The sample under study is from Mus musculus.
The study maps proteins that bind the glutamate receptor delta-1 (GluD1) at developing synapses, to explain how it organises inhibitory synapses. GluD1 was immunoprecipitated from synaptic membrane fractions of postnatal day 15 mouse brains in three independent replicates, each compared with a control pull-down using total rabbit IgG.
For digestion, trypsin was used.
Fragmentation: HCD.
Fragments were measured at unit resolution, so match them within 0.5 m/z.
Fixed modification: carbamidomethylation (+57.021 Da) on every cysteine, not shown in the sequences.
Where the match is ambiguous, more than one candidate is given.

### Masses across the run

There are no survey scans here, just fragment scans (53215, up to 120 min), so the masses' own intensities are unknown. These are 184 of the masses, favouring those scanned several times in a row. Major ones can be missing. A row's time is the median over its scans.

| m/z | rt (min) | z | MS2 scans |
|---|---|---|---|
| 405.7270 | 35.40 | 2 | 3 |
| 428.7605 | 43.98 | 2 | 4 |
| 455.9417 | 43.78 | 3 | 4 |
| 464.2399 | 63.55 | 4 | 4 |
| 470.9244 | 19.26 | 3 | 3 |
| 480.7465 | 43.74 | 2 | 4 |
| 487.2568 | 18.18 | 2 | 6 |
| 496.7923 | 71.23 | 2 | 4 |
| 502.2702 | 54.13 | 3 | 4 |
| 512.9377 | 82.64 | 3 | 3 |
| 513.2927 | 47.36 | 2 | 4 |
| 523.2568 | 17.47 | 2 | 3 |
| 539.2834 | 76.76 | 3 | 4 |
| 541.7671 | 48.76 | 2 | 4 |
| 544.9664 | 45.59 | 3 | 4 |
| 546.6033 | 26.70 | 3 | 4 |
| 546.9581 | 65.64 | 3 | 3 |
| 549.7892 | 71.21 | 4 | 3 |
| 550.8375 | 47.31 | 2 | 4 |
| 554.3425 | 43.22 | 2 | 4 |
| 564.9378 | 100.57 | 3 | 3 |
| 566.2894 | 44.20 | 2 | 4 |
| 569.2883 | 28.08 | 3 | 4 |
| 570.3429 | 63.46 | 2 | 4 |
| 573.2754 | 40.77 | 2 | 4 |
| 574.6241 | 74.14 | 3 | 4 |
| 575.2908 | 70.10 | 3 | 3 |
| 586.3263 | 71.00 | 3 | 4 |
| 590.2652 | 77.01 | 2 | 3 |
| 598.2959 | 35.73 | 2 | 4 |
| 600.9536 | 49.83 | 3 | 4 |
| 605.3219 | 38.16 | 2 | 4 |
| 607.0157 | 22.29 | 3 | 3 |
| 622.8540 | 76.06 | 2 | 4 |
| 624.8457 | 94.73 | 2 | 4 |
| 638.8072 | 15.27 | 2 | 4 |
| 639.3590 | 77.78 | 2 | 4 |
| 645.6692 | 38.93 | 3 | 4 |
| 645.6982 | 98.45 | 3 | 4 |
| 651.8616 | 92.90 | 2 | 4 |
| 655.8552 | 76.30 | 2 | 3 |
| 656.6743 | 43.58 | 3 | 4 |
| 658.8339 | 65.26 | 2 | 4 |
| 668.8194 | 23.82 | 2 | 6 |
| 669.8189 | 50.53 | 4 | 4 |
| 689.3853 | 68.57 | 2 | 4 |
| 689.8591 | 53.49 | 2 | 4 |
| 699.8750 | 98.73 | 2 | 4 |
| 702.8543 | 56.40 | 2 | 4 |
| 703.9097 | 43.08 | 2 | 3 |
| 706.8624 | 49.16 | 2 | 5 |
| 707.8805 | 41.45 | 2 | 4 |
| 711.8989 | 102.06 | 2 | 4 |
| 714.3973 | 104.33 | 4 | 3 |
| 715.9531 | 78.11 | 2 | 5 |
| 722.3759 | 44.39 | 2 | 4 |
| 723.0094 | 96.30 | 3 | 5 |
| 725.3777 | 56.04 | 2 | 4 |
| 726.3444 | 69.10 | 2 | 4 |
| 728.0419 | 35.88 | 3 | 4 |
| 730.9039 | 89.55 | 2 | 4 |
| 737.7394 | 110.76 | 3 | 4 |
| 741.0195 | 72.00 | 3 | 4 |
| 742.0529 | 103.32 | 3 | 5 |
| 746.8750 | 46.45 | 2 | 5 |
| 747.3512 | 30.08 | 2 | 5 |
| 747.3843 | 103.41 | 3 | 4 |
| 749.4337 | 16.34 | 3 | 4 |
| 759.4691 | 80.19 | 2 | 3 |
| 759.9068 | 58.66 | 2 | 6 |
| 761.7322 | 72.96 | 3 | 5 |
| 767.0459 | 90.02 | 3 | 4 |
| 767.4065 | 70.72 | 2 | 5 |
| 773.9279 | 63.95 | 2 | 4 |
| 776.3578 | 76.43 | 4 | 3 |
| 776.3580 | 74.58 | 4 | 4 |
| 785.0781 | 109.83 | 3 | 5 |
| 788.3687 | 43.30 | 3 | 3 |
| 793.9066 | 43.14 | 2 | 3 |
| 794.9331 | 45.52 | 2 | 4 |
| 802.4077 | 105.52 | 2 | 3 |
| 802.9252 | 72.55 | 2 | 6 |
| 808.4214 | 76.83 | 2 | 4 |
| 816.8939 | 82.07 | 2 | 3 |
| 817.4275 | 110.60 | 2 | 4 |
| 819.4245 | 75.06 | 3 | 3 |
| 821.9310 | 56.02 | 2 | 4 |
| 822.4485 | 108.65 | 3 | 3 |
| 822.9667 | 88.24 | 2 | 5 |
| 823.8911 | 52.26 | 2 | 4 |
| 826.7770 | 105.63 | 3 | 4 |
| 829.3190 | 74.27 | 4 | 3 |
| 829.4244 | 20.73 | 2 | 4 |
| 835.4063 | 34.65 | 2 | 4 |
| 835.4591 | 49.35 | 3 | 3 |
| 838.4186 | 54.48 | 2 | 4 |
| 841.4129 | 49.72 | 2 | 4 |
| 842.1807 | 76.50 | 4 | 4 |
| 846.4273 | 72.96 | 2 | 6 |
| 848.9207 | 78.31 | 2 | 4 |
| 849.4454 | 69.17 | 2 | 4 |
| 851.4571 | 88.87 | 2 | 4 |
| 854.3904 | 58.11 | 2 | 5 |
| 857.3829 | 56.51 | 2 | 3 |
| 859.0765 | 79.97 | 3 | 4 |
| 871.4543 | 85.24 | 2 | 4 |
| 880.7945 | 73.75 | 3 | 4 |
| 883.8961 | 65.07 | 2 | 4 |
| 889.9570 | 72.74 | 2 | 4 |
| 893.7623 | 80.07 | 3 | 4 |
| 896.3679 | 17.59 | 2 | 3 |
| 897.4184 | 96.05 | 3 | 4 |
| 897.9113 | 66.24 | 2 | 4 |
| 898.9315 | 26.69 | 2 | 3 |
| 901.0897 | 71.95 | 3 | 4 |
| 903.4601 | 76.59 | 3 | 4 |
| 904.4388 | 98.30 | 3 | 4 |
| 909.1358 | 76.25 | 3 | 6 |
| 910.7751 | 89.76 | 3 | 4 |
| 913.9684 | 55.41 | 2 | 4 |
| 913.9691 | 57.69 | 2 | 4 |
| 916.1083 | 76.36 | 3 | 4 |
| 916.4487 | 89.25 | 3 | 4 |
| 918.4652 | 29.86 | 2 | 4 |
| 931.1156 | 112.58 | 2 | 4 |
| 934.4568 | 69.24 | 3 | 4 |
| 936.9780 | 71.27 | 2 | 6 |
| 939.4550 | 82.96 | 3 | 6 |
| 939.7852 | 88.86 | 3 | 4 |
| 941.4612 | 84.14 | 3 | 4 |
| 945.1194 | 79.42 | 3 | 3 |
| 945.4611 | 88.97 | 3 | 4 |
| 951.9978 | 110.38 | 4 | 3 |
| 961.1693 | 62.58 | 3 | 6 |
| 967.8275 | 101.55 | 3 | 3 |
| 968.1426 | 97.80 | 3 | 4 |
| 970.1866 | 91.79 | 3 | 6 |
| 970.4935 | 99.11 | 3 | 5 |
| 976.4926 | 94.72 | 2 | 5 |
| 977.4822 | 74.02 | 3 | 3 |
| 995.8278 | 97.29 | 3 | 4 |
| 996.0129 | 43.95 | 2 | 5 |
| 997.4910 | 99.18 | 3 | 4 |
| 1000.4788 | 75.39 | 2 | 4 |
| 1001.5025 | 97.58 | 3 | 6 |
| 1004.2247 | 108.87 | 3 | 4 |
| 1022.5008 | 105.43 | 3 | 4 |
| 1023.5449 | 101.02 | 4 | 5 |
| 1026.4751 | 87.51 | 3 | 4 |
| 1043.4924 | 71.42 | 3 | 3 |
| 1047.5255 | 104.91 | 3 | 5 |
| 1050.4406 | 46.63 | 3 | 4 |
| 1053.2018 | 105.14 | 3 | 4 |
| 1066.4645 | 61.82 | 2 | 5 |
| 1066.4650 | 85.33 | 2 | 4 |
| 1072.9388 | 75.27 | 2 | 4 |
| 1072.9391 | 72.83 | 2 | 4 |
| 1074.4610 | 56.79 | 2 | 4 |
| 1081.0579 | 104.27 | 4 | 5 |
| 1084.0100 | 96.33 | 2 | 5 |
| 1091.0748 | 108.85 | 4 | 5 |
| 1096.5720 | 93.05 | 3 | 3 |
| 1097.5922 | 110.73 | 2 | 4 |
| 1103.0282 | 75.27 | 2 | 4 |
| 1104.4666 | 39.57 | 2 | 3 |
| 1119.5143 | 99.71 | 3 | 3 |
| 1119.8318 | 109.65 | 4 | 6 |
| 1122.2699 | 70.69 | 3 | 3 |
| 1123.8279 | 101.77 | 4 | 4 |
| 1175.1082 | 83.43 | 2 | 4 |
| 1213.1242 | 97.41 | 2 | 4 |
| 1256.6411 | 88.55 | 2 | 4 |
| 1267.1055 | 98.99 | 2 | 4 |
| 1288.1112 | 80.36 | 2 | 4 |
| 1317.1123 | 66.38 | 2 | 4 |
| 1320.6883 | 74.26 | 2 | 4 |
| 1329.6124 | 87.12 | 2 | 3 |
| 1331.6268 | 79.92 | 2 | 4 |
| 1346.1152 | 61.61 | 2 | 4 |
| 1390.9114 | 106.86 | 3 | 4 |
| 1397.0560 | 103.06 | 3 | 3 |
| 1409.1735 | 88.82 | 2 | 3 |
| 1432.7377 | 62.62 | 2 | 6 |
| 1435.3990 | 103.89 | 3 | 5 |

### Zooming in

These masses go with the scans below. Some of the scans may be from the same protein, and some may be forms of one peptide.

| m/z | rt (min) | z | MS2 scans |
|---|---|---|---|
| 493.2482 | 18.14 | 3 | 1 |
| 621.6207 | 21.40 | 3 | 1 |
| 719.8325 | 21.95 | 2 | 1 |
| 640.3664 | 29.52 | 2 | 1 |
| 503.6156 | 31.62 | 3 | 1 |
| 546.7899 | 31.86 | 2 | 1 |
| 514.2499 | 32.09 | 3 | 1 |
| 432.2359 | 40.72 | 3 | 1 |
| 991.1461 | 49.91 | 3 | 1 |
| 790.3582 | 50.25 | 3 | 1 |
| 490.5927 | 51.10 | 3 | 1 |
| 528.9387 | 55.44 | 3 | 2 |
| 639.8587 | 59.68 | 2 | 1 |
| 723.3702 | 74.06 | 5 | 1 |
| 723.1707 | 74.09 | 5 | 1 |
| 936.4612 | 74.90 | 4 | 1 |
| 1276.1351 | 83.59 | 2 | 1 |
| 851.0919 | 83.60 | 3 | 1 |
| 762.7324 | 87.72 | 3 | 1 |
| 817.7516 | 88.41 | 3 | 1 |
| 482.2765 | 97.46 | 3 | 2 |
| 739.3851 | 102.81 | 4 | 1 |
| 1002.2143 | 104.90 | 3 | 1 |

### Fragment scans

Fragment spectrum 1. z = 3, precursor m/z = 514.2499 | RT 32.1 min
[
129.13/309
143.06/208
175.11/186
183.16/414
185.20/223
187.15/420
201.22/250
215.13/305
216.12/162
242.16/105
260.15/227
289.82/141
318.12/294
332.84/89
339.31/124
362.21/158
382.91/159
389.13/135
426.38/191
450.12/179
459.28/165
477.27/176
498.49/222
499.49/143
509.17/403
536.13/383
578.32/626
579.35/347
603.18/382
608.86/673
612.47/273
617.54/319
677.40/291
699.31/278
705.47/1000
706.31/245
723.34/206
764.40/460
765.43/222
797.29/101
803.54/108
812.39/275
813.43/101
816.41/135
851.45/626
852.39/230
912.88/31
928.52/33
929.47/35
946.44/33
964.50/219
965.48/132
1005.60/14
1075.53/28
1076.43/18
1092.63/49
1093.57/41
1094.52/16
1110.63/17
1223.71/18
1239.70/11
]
Ion assignments:
ion	m/z
y3	362.21
y4	477.27
y5	578.32
y5^2	289.82
y6	677.40
y6^2	339.31
y7	764.40
y7^2	382.91
y8	851.45
y8^2	426.38
y9	964.50
y10	1092.63
y11	1223.71
y11^2	612.47
y13^2	705.47
b3	318.12
b7^2	389.13
y1-18	129.13
y4-18	459.28
y10-17	1075.53
y7 iso1	765.43
y8 iso1	852.39
y9 iso1	965.48
y10-17 iso1	1076.43
y10 iso1	1093.57
First choice: MGEMQLSSVTDSKK
Chance of being right: 99%
Source protein: Rho guanine nucleotide exchange factor TIAM1 (Tiam1, Q60610)

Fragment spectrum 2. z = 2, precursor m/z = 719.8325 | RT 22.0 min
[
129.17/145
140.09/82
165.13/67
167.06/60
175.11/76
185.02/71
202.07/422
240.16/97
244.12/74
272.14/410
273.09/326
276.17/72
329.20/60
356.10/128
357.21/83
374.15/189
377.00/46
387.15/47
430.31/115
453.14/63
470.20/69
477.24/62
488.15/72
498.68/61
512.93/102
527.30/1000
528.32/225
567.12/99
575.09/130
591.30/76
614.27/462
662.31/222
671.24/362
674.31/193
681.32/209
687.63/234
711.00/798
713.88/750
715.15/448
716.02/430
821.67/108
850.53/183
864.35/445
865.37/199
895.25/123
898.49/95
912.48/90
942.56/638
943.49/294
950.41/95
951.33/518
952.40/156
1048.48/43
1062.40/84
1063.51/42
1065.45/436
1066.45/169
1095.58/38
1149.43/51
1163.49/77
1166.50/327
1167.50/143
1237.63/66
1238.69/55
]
Ion assignments:
ion	m/z
y1	175.11
y4	430.31
y5	527.30
y6	614.27
y8	864.35
y9	951.33
y10	1065.45
y11	1166.50
y12	1237.63
b2	202.07
b4	374.15
b5	488.15
b6	575.09
b7	662.31
b9	912.48
y10-17	1048.48
y11-17	1149.43
b2-17	185.02
b4-18	356.10
b5-18	470.20
b9-17	895.25
precursor-18^2	711.00
y5 iso1	528.32
y8 iso1	865.37
y9 iso1	952.40
y10 iso1	1066.45
y11 iso1	1167.50
y12 iso1	1238.69
First choice: SNATNSSYSPPTGR
Chance of being right: 99%
Source protein: Rho guanine nucleotide exchange factor TIAM1 (Tiam1, Q60610)

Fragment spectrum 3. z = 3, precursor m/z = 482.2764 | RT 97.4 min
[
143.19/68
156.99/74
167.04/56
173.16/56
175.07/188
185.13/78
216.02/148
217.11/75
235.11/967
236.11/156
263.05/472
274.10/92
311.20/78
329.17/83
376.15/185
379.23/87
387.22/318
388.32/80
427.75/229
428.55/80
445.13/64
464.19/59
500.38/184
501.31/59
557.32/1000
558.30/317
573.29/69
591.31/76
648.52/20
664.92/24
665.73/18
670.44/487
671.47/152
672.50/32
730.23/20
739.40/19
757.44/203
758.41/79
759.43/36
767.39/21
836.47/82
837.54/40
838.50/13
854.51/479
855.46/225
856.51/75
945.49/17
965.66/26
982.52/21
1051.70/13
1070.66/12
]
Ion assignments:
ion	m/z
y1	175.07
y2	274.10
y3	387.22
y4	500.38
y5	557.32
y6	670.44
y7	757.44
y8	854.51
y8^2	427.75
y9	982.52
b2	263.05
b3	376.15
b5	591.31
b9	945.49
y1-18	156.99
y8-18	836.47
b5-18	573.29
b9-18^2	464.19
a2	235.11
y7^2 or b7-18^2	379.23
y4 iso1	501.31
y5 iso1	558.30
y6 iso1	671.47
y7 iso1	758.41
y8-18 iso1	837.54
y8 iso1	855.46
First choice: DFLSQPSLGLLVR
Chance of being right: 99%
Source protein: Rho guanine nucleotide exchange factor TIAM1 (Tiam1, Q60610)

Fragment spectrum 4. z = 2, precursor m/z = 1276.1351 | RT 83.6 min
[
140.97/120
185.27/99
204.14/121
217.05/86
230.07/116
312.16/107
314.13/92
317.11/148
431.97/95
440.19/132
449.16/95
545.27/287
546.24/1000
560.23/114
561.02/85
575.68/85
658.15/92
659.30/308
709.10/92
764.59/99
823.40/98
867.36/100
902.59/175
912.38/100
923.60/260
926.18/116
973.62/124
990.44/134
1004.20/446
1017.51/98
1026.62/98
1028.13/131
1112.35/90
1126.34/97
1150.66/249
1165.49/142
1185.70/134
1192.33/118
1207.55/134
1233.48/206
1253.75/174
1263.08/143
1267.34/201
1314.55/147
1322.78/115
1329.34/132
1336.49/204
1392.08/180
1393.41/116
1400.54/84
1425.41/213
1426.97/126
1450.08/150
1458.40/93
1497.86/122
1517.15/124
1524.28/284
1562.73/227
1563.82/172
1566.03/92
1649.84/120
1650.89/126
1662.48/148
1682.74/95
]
Ion assignments:
ion	m/z
y4	449.16
y5	546.24
y6	659.30
y8	923.60
y10	1150.66
y14	1562.73
y15	1649.84
y18^2	1004.20
b5	545.27
b8	902.59
b3-18	312.16
b4-18	440.19
precursor-18^2	1267.34
y14 iso1	1563.82
y15 iso1	1650.89
First choice: DLTQSPEMSPTTIQVTYLPSSQK
Chance of being right: 90%
Source protein: Protein C1orf43 homolog (Q8R092)

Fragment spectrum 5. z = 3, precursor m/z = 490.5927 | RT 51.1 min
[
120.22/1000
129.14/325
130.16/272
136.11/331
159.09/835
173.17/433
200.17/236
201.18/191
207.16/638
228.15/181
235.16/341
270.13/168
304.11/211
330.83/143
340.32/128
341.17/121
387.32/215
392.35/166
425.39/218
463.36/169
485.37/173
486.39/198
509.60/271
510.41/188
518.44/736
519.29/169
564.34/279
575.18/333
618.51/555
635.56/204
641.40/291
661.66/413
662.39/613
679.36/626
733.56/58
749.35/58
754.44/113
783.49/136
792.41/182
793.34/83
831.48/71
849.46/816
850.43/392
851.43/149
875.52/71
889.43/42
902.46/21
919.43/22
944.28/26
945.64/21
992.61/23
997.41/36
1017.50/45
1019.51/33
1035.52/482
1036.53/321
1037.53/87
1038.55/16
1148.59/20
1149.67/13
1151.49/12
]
Ion assignments:
ion	m/z
y4	463.36
y5	564.34
y6	679.36
y6^2	340.32
y7	792.41
y8	849.46
y8^2	425.39
y9	1035.52
y9^2	518.44
y10	1148.59
y10^2	575.18
y11^2	618.51
y12^2	661.66
b2	235.16
y1-18	129.14
y8-18	831.48
y9-18	1017.50
b3-18	304.11
b6-18^2	330.83
b7-18^2	387.32
a2	207.16
imm(F)	120.22
imm(W)	159.09
y7 iso1	793.34
y8 iso1	850.43
y9 iso1	1036.53
y10 iso1	1149.67
First choice: FSSLWGLDTTSKK
Chance of being right: 99%
Source protein: Rho guanine nucleotide exchange factor TIAM1 (Tiam1, Q60610)

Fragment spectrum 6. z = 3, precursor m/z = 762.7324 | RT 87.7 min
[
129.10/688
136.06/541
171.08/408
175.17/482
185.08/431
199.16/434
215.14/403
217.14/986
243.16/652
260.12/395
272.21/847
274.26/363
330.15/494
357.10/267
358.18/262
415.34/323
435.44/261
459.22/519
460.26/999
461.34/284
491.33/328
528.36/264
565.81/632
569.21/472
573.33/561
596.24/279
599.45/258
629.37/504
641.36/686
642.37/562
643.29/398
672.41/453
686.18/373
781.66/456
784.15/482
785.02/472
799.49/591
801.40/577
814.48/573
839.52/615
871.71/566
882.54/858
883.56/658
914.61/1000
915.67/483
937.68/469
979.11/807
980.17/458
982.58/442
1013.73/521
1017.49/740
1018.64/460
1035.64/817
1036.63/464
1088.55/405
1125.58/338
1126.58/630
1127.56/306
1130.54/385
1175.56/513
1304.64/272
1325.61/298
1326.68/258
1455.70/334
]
Ion assignments:
ion	m/z
y1	175.17
y2	274.26
y3	460.26
y4	573.33
y5	672.41
y6	801.40
y8	1017.49
y9	1088.55
y10	1175.56
y11	1304.64
b6	528.36
b7	641.36
b10^2	435.44
b11	982.58
b13^2	599.45
a3	243.16
y3 iso1	461.34
y8 iso1	1018.64
First choice: QAALSGINGGLESASEEVIWVR
Chance of being right: 99%
Source protein: Rho guanine nucleotide exchange factor TIAM1 (Tiam1, Q60610)

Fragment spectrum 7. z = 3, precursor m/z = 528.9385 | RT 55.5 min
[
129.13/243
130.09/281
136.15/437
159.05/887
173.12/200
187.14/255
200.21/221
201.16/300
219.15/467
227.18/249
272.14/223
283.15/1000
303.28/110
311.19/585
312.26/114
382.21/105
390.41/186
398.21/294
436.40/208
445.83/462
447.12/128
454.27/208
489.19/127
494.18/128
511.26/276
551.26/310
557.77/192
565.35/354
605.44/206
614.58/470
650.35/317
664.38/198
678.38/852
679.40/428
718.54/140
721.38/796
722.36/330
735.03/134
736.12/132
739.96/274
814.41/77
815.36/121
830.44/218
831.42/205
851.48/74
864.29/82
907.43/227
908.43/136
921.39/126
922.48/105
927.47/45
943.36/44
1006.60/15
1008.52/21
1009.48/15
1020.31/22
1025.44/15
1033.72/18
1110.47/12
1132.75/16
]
Ion assignments:
ion	m/z
y5	551.26
y6	664.38
y7	721.38
y8	907.43
y8^2	454.27
y9^2	511.26
b5	565.35
b5^2	283.15
b6	678.38
b8	921.39
y1-18	129.13
y1-17	130.09
b2-17	227.18
a6	650.35
imm(W)	159.05
b6 iso1	679.40
y7 iso1	722.36
y8 iso1	908.43
First choice: SRFSSLWGLDTTSK
Chance of being right: 90%
Source protein: Rho guanine nucleotide exchange factor TIAM1 (Tiam1, Q60610)

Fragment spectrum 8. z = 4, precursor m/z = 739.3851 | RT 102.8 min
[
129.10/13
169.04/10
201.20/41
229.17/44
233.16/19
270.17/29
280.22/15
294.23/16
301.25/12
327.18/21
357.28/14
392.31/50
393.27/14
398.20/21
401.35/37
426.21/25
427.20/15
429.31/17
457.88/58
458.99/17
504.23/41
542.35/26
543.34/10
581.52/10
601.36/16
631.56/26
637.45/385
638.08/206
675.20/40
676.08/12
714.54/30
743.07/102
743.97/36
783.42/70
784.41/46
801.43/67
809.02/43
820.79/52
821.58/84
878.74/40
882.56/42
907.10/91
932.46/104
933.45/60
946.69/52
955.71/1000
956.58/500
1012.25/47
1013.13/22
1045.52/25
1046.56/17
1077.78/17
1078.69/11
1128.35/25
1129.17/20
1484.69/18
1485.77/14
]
Ion assignments:
ion	m/z
y2	294.23
y12^2	714.54
y13^2	743.07
y16^2	878.74
y17^2	907.10
y18^2	955.71
y18^3	637.45
y19^2	1012.25
y19^3	675.20
y21^2	1128.35
b2	229.17
b5	504.23
b8	801.43
b9	932.46
b10	1045.52
a2	201.20
b9 iso1	933.45
b10 iso1	1046.56
First choice: VEGAFPVTMLPGDGVGPELMHAVKEVFK
Chance of being right: 99%
Source protein: Isocitrate dehydrogenase [NAD] subunit, mitochondrial (Idh3b, Q91VA7)

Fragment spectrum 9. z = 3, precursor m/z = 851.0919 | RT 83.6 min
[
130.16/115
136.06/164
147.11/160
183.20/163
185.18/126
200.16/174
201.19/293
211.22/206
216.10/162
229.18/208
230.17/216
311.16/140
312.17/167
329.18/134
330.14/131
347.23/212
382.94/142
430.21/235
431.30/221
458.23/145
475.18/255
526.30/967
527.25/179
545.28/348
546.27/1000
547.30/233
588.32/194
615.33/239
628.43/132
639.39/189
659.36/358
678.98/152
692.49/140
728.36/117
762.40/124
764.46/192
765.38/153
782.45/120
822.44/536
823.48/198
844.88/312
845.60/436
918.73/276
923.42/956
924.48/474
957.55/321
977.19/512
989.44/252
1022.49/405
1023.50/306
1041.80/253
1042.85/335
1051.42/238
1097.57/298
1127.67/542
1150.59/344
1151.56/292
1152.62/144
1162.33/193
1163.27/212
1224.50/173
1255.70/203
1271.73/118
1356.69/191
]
Same neutral mass as scan 4, in a different charge state and at about the same time. Recurring here: that scan's b5, y5, y6, y8 and y10.
Ion assignments:
ion	m/z
y1	147.11
y5	546.27
y6	659.36
y7	822.44
y8	923.42
y9	1022.49
y10	1150.59
y21^2	1162.33
b2	229.18
b4	458.23
b5	545.28
b9	989.44
b3-18	312.17
b13-18^2	692.49
a2	201.19
a4	430.21
imm(Y)	136.06
y5 iso1	547.30
y7 iso1	823.48
y8 iso1	924.48
y9 iso1	1023.50
y10 iso1	1151.56
First choice: DLTQSPEMSPTTIQVTYLPSSQK
Chance of being right: 99%
Source protein: Protein C1orf43 homolog (Q8R092)

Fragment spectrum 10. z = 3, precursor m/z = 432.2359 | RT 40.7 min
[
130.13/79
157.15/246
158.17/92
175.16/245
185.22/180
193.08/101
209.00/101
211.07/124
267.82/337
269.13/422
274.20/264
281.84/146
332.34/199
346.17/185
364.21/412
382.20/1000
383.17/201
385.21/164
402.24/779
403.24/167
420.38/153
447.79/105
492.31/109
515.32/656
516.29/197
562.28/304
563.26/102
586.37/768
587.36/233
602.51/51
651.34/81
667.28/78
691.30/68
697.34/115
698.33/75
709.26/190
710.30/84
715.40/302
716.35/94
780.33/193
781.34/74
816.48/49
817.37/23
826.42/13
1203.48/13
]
Ion assignments:
ion	m/z
y1	175.16
y2	274.20
y3	402.24
y4	515.32
y5	586.37
y6	715.40
y7	816.48
b2	269.13
b3	382.20
b6	709.26
b7	780.33
y1-18	157.15
y3-17	385.21
b3-18	364.21
b5-18	562.28
b5-18^2	281.84
b6-18	691.30
b6-18^2	346.17
b3 iso1	383.17
y3 iso1	403.24
y4 iso1	516.29
b5-18 iso1	563.26
y5 iso1	587.36
b6 iso1	710.30
y6 iso1	716.35
b7 iso1	781.34
y7 iso1	817.37
First choice: HMIPTEALQVR
Chance of being right: 99%
Source protein: Rho guanine nucleotide exchange factor TIAM1 (Tiam1, Q60610)

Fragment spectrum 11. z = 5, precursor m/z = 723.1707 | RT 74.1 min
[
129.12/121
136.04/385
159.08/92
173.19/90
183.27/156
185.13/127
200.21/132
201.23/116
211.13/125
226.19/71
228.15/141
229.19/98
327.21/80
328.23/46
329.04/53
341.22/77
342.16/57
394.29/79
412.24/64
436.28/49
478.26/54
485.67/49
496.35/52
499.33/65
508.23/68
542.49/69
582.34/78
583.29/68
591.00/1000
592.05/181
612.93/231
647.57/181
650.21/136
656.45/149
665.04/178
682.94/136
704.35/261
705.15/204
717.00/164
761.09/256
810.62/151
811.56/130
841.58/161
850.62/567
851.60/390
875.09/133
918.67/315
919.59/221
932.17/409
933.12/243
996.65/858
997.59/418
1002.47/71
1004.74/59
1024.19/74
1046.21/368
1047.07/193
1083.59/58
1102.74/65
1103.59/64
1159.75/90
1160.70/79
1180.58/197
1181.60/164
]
Ion assignments:
ion	m/z
y4	478.26
y9^2	485.67
y10	1083.59
y10^2	542.49
y11	1180.58
y11^2	591.00
y12^2	647.57
y13^2	704.35
y14^2	761.09
y15^2	810.62
y16^2	875.09
b15^2	850.62
b16^2	932.17
b17^2	996.65
b17^3	665.04
b18^2	1046.21
b19^2	1102.74
b20^2	1159.75
y1-18	129.12
b8-18	918.67
imm(Y)	136.04
b8-18 iso1	919.59
y11 iso1	1181.60
First choice: KEVEKKPPMMSIDDAYEVLNLPIGQGLHDESK as its M+1 isotope
Chance of being right: 90%
Source protein: DnaJ heat shock protein family (Hsp40) member C13 (Dnajc13, D4AFX7)

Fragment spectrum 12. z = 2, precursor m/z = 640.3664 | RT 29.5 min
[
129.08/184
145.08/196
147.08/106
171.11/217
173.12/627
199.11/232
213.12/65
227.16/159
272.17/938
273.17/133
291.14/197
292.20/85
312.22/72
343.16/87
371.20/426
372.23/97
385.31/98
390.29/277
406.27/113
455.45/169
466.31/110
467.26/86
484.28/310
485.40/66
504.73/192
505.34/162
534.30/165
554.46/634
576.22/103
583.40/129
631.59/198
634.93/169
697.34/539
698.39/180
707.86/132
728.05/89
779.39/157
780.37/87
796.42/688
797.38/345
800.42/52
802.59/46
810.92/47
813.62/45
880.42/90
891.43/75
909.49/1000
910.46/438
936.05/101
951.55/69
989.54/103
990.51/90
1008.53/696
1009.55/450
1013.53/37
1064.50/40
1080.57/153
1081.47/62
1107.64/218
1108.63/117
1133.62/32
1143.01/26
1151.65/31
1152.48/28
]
Ion assignments:
ion	m/z
y1	147.08
y3	291.14
y4	406.27
y5	534.30
y6	697.34
y7	796.42
y8	909.49
y8^2	455.45
y9	1008.53
y9^2	504.73
y10	1107.64
y10^2	554.46
b2	173.12
b3	272.17
b4	371.20
b5	484.28
b6	583.40
b9	989.54
b11	1133.62
y1-18	129.08
y7-17	779.39
y8-18	891.43
b5-18	466.31
a2	145.08
a4	343.16
precursor-18^2	631.59
b4 iso1	372.23
b5 iso1	485.40
y6 iso1	698.39
y7-17 iso1	780.37
y7 iso1	797.38
y8 iso1	910.46
y9 iso1	1009.55
y10 iso1	1108.63
First choice: TAVVLVYKDGSK
Chance of being right: 99%
Source protein: Rho guanine nucleotide exchange factor TIAM1 (Tiam1, Q60610)

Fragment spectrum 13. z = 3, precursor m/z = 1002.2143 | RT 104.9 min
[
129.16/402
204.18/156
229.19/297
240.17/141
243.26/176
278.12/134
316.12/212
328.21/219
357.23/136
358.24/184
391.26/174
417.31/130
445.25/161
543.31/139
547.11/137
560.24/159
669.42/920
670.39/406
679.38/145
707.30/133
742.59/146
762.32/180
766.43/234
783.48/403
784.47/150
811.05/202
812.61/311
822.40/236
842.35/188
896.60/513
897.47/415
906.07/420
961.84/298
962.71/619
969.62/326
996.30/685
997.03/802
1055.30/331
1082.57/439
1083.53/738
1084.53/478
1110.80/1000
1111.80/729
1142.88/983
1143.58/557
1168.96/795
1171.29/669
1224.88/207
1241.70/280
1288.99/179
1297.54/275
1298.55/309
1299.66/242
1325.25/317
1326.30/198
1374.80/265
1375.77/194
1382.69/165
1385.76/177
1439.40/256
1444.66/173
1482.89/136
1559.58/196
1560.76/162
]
Ion assignments:
ion	m/z
y2	204.18
y7	669.42
y8	783.48
y9	896.60
y10	1082.57
y14	1482.89
b3	357.23
b5	543.31
b13	1385.76
b14^2	762.32
b15^2	812.61
b19^2	1055.30
b21^2	1168.96
y1-18	129.16
y8-17	766.43
b2-18	240.17
precursor-18^3	996.30
y7 iso1	670.39
y8 iso1	784.47
First choice: KEVADLSMGDLLLHTSVIWLNPPASLGK
Chance of being right: 90%
Source protein: Rho guanine nucleotide exchange factor TIAM1 (Tiam1, Q60610)

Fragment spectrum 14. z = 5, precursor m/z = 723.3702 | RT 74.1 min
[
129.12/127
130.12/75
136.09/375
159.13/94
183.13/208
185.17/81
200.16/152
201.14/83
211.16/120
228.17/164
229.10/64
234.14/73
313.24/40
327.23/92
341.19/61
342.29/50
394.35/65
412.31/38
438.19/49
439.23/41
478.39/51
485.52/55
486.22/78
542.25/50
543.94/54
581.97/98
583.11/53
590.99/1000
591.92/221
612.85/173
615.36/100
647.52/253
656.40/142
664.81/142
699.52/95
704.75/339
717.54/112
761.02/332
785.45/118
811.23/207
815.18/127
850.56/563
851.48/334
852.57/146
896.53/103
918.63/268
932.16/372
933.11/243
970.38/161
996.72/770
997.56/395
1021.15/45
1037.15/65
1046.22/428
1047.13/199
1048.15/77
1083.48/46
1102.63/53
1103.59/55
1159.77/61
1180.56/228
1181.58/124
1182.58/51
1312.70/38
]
Ion assignments:
ion	m/z
y2	234.14
y4	478.39
y5	615.36
y7	785.45
y9	970.38
y10	1083.48
y10^2	542.25
y11	1180.56
y11^2	590.99
y12^2	647.52
y13^2	704.75
y14^2	761.02
b4	486.22
b14^2	815.18
b15^2	850.56
b16^2	932.16
b17^2	996.72
b17^3	664.81
b18^2	1046.22
b19^2	1102.63
b20^2	1159.77
y1-18	129.12
y8-17	896.53
b8-18	918.63
imm(Y)	136.09
y11 iso1	1181.58
First choice: KEVEKKPPMMSIDDAYEVLNLPIGQGLHDESK as its M+2 isotope
Chance of being right: 95%
Source protein: DnaJ heat shock protein family (Hsp40) member C13 (Dnajc13, D4AFX7)

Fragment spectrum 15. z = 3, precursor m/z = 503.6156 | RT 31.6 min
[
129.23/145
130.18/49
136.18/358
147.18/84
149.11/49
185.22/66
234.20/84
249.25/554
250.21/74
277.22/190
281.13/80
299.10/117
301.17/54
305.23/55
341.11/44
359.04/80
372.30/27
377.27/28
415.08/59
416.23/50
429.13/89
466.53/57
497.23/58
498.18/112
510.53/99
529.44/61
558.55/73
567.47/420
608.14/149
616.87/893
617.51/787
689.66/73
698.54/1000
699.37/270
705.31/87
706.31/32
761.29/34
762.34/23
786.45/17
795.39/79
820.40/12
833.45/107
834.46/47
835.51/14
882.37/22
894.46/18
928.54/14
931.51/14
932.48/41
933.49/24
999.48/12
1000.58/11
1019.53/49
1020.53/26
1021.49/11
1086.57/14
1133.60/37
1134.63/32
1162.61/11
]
Ion assignments:
ion	m/z
y1	147.18
y2	234.20
y3	305.23
y7	705.31
y8	833.45
y9	932.48
y10	1019.53
y10^2	510.53
y11	1133.60
y11^2	567.47
y12^2	616.87
y13^2	698.54
b2	277.22
y1-18	129.23
y12-18^2	608.14
a2	249.25
imm(Y)	136.18
y7 iso1	706.31
y8 iso1	834.46
y10 iso1	1020.53
y11 iso1	1134.63
First choice: LYVNSVKETGLASK
Chance of being right: 99%
Source protein: Rho guanine nucleotide exchange factor TIAM1 (Tiam1, Q60610)

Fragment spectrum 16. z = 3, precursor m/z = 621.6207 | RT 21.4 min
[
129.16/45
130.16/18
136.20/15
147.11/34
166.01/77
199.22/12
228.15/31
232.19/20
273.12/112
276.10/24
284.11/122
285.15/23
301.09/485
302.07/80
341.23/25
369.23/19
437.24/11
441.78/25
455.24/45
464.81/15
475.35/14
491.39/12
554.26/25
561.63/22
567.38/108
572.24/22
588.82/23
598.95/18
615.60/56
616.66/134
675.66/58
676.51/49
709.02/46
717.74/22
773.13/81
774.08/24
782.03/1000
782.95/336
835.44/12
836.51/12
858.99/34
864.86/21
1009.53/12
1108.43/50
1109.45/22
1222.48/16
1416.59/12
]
Ion assignments:
ion	m/z
y1	147.11
y2	276.10
y4	554.26
y7^2	441.78
y9	1108.43
y10	1222.48
y11^2	675.66
y13^2	782.03
b2	301.09
b14^2	858.99
y1-18	129.16
y13-18^2	773.13
b2-17	284.11
b10-18^2	588.82
a2	273.12
precursor-18^3	615.60
y9 iso1	1109.45
First choice: YHPDKNPEGRDMFEK
Chance of being right: 99%
Source protein: DnaJ heat shock protein family (Hsp40) member C13 (Dnajc13, D4AFX7)

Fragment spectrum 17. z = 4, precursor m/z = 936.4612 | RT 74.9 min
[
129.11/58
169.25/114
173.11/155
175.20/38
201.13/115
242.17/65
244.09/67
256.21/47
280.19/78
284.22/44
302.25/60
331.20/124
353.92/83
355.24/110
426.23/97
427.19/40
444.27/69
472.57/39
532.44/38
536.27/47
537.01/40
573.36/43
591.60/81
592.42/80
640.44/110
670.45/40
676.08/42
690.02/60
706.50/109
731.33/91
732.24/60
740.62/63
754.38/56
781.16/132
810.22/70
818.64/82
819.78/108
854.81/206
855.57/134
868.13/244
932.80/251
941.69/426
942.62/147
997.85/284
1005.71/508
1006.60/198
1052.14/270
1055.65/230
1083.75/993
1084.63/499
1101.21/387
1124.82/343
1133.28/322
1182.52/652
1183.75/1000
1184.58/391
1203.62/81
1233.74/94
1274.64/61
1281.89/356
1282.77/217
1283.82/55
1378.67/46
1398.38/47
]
Ion assignments:
ion	m/z
y1	175.20
y3^2	201.13
y6	706.50
y6^2	353.92
y9^2	532.44
y13^2	740.62
b3	256.21
b4	355.24
b13^2	676.08
b26^2	1398.38
b26^3	932.80
First choice: ALAVELLDKVSNPDNHAPYSEGDEDDLEPHAIIR
Chance of being right: 90%
Source protein: Mitogen-activated protein kinase kinase kinase kinase 5 (Map4k5, Q8BPM2)

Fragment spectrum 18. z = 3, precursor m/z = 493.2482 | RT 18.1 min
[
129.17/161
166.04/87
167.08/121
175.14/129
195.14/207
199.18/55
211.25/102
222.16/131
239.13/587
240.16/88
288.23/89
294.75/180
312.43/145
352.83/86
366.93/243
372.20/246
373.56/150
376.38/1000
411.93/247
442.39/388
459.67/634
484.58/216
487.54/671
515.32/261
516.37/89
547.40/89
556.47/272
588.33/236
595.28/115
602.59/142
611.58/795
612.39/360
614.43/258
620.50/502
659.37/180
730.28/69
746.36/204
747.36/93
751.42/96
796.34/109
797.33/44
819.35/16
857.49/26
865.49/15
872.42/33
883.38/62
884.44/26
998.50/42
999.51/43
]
Ion assignments:
ion	m/z
y1	175.14
y2	288.23
y4	588.33
y4^2	294.75
y5	659.37
y6	746.36
y6^2	373.56
y7	883.38
y7^2	442.39
y8	998.50
y9^2	556.47
y10^2	620.50
y11^3	459.67
b2	239.13
b5	595.28
b6^2	366.93
b7	819.35
y7-18	865.49
y9-18^2	547.40
b8-18	872.42
a9	999.51
precursor-18^3	487.54
y6 iso1	747.36
y7 iso1	884.44
First choice: THQLDHSAHYLR
Chance of being right: 99%
Source protein: Rho guanine nucleotide exchange factor TIAM1 (Tiam1, Q60610)

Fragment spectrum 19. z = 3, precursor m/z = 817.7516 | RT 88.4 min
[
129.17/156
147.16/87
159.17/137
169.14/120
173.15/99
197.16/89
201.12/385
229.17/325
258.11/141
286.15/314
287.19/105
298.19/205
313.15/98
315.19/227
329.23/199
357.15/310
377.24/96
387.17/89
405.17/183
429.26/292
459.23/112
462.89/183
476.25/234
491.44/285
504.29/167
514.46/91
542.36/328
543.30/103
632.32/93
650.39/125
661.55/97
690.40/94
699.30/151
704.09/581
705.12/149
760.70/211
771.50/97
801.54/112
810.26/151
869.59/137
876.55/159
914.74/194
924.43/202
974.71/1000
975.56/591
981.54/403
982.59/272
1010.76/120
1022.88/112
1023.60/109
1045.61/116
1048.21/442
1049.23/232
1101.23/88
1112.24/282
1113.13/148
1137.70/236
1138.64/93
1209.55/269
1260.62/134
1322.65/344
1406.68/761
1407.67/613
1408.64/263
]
Compared with scan 8, the neutral mass is about 503.28 Da lighter. Shared peaks include that scan's b2, b5, b8 and b10. Moved by the same mass, divided by the ion's charge: scan 8's y12^2 to 462.89 (y8^2 here), y13^2 to 491.44 (y9^2 here), y18^2 to 704.09 (y14^2 here), y19^2 to 760.70 (y15^2 here), y21^2 to 876.55 (y17^2 here).
Ion assignments:
ion	m/z
y1	147.16
y3^2	159.17
y8	924.43
y8^2	462.89
y9	981.54
y9^2	491.44
y11	1137.70
y14	1406.68
y14^2	704.09
y15^2	760.70
y17^2	876.55
y19^2	974.71
y20^2	1048.21
y20^3	699.30
y22^2	1112.24
b2	229.17
b3	286.15
b4	357.15
b5	504.29
b8	801.54
b10	1045.61
y1-18	129.17
a2	201.12
a3	258.11
a4	329.23
a5	476.25
y9 iso1	982.59
y11 iso1	1138.64
y14 iso1	1407.67
First choice: VEGAFPVTMLPGDGVGPELMHAVK
Chance of being right: 99%
Source protein: Isocitrate dehydrogenase [NAD] subunit, mitochondrial (Idh3b, Q91VA7)

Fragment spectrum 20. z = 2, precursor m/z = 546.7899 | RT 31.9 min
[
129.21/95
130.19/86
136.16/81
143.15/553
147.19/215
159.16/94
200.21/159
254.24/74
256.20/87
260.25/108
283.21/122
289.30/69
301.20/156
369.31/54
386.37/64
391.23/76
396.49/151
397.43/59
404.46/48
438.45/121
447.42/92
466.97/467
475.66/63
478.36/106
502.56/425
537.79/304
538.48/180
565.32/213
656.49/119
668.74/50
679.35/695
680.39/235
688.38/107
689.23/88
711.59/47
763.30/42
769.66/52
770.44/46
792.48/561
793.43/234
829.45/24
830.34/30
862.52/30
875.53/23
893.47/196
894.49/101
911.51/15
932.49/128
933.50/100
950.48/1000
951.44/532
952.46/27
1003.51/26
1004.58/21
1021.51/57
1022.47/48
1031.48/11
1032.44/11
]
Ion assignments:
ion	m/z
y1	147.19
y2	260.25
y3	391.23
y4	478.36
y5	565.32
y6	679.35
y7	792.48
y8	893.47
y8^2	447.42
y9	950.48
y10	1021.51
b2	143.15
b3	200.21
b4	301.20
y1-18	129.21
y8-18	875.53
y8-18^2	438.45
y9-18	932.49
y9-18^2	466.97
y10-18	1003.51
y10-18^2	502.56
b4-18	283.21
a5	386.37
precursor-18^2	537.79
y6 iso1	680.39
y7 iso1	793.43
y8 iso1	894.49
y9 iso1	951.44
First choice: AAGTLNSSMLK
Chance of being right: 99%
Source protein: Rho guanine nucleotide exchange factor TIAM1 (Tiam1, Q60610)

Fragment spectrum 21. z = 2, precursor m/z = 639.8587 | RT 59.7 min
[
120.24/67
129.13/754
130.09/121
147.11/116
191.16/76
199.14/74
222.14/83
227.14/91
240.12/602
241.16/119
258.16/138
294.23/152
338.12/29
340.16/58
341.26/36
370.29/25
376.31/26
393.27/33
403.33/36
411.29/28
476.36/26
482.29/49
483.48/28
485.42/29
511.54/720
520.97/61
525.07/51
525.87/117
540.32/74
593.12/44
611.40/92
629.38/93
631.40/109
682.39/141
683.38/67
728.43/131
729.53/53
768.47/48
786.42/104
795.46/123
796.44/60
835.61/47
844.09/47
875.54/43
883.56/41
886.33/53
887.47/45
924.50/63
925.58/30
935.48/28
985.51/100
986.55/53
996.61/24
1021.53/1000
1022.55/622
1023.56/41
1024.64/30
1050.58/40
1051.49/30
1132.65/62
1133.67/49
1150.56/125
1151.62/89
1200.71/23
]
Ion assignments:
ion	m/z
y1	147.11
y2	294.23
y3	393.27
y4	540.32
y5	611.40
y6	682.39
y7	795.46
y8	924.50
y9	1021.53
y9^2	511.54
y10	1150.56
b2	258.16
b8	886.33
b9	985.51
y1-18	129.13
y3-17	376.31
b2-18	240.12
b3-17	338.12
y6 iso1	683.38
y7 iso1	796.44
y8 iso1	925.58
b9 iso1	986.55
y9 iso1	1022.55
y10 iso1	1151.62
First choice: KEPELAAFVFK
Chance of being right: 99%
Source protein: Rho guanine nucleotide exchange factor TIAM1 (Tiam1, Q60610)

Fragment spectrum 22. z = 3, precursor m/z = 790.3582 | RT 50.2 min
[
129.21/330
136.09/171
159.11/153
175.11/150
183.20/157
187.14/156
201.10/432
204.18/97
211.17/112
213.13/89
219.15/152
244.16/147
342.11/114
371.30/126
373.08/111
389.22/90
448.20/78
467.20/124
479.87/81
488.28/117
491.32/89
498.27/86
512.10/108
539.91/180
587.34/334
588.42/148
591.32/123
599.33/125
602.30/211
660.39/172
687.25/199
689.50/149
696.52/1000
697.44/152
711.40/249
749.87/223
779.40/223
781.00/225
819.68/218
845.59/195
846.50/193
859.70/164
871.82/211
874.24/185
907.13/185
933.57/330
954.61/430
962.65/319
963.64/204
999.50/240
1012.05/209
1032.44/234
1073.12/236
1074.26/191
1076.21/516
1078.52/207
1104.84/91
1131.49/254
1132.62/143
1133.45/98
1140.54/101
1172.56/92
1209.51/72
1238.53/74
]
Ion assignments:
ion	m/z
y2	219.15
y12	1238.53
b2	244.16
b3	373.08
b3^2	187.14
b6	687.25
b8	933.57
b8^2	467.20
b9	1032.44
b10	1131.49
b17^2	954.61
b20^2	1076.21
b21^2	1140.54
y2-18	201.10
imm(Y)	136.09
b10 iso1	1132.62
First choice: SRESLNMDVVKYESGPDGGEEA
Chance of being right: 99%
Source protein: Kinesin light chain 1 (Klc1, O88447)

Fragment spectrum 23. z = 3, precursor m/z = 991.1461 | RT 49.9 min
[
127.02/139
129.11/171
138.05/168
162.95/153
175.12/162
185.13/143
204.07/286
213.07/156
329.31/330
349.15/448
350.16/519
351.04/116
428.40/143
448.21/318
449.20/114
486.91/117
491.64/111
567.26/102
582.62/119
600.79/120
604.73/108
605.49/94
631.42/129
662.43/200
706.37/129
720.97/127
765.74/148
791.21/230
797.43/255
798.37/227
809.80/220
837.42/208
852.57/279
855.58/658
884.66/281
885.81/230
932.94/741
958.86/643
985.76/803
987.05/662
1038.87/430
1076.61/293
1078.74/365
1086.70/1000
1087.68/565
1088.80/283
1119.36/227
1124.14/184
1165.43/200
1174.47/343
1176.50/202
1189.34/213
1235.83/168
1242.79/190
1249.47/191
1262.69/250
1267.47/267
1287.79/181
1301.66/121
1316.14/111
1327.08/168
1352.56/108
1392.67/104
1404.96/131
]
Ion assignments:
ion	m/z
y1	175.12
y6^2	329.31
y9^2	486.91
y15^2	791.21
y16^2	855.58
y23^2	1176.50
b11	1076.61
b13	1262.69
a1	129.11
First choice: RSSSAMASANLADEPAPDVEAEDGRLGVR
Chance of being right: 90%
Source protein: Caskin-1 (Caskin1, Q6P9K8)

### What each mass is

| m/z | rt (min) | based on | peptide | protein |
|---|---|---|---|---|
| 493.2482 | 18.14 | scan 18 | THQLDHSAHYLR | Tiam1 |
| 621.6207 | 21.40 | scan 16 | YHPDKNPEGRDMFEK | Dnajc13 |
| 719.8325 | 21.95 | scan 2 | SNATNSSYSPPTGR | Tiam1 |
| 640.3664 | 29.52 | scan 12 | TAVVLVYKDGSK | Tiam1 |
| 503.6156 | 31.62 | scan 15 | LYVNSVKETGLASK | Tiam1 |
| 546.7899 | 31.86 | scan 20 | AAGTLNSSMLK | Tiam1 |
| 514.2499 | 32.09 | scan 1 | MGEMQLSSVTDSKK | Tiam1 |
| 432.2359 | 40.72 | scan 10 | HMIPTEALQVR | Tiam1 |
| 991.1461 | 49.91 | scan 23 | RSSSAMASANLADEPAPDVEAEDGRLGVR | Caskin1 |
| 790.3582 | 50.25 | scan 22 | SRESLNMDVVKYESGPDGGEEA | Klc1 |
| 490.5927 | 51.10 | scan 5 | FSSLWGLDTTSKK | Tiam1 |
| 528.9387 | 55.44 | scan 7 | SRFSSLWGLDTTSK | Tiam1 |
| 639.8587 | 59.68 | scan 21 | KEPELAAFVFK | Tiam1 |
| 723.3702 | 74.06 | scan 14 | KEVEKKPPMMSIDDAYEVLNLPIGQGLHDESK as its M+2 isotope | Dnajc13 |
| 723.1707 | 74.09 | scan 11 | KEVEKKPPMMSIDDAYEVLNLPIGQGLHDESK as its M+1 isotope | Dnajc13 |
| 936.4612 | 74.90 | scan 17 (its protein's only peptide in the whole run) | ALAVELLDKVSNPDNHAPYSEGDEDDLEPHAIIR | Map4k5 (rests on one peptide) |
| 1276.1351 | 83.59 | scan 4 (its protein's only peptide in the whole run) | DLTQSPEMSPTTIQVTYLPSSQK | Protein C1orf43 homolog (Q8R092) (rests on one peptide) |
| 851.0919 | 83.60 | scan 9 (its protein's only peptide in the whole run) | DLTQSPEMSPTTIQVTYLPSSQK | Protein C1orf43 homolog (Q8R092) (rests on one peptide) |
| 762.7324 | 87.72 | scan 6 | QAALSGINGGLESASEEVIWVR | Tiam1 |
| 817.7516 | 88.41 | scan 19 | VEGAFPVTMLPGDGVGPELMHAVK | Idh3b |
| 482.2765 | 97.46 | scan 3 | DFLSQPSLGLLVR | Tiam1 |
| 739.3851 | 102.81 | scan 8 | VEGAFPVTMLPGDGVGPELMHAVKEVFK | Idh3b |
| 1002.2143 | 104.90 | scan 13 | KEVADLSMGDLLLHTSVIWLNPPASLGK | Tiam1 |

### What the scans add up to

- Scans 1, 2, 3, 5, 6, 7, 10, 12, 13, 15, 18, 20 and 21: 13 peptides of Rho guanine nucleotide exchange factor TIAM1 (Tiam1, Q60610). These scans cover residues 350-363, 583-596, 691-705, 797-808, 873-886, 902-925, 1257-1284, 1287-1309, 1333-1343 and 1556-1577 of its 1591 residues.
- Scans 8 and 19: 2 peptides of Isocitrate dehydrogenase [NAD] subunit, mitochondrial (Idh3b, Q91VA7). These scans cover residues 44-71 of its 384 residues.
- Scans 11, 14 and 16: 2 peptides of DnaJ heat shock protein family (Hsp40) member C13 (Dnajc13, D4AFX7). These scans cover residues 1293-1324 and 1336-1350 of its 2248 residues.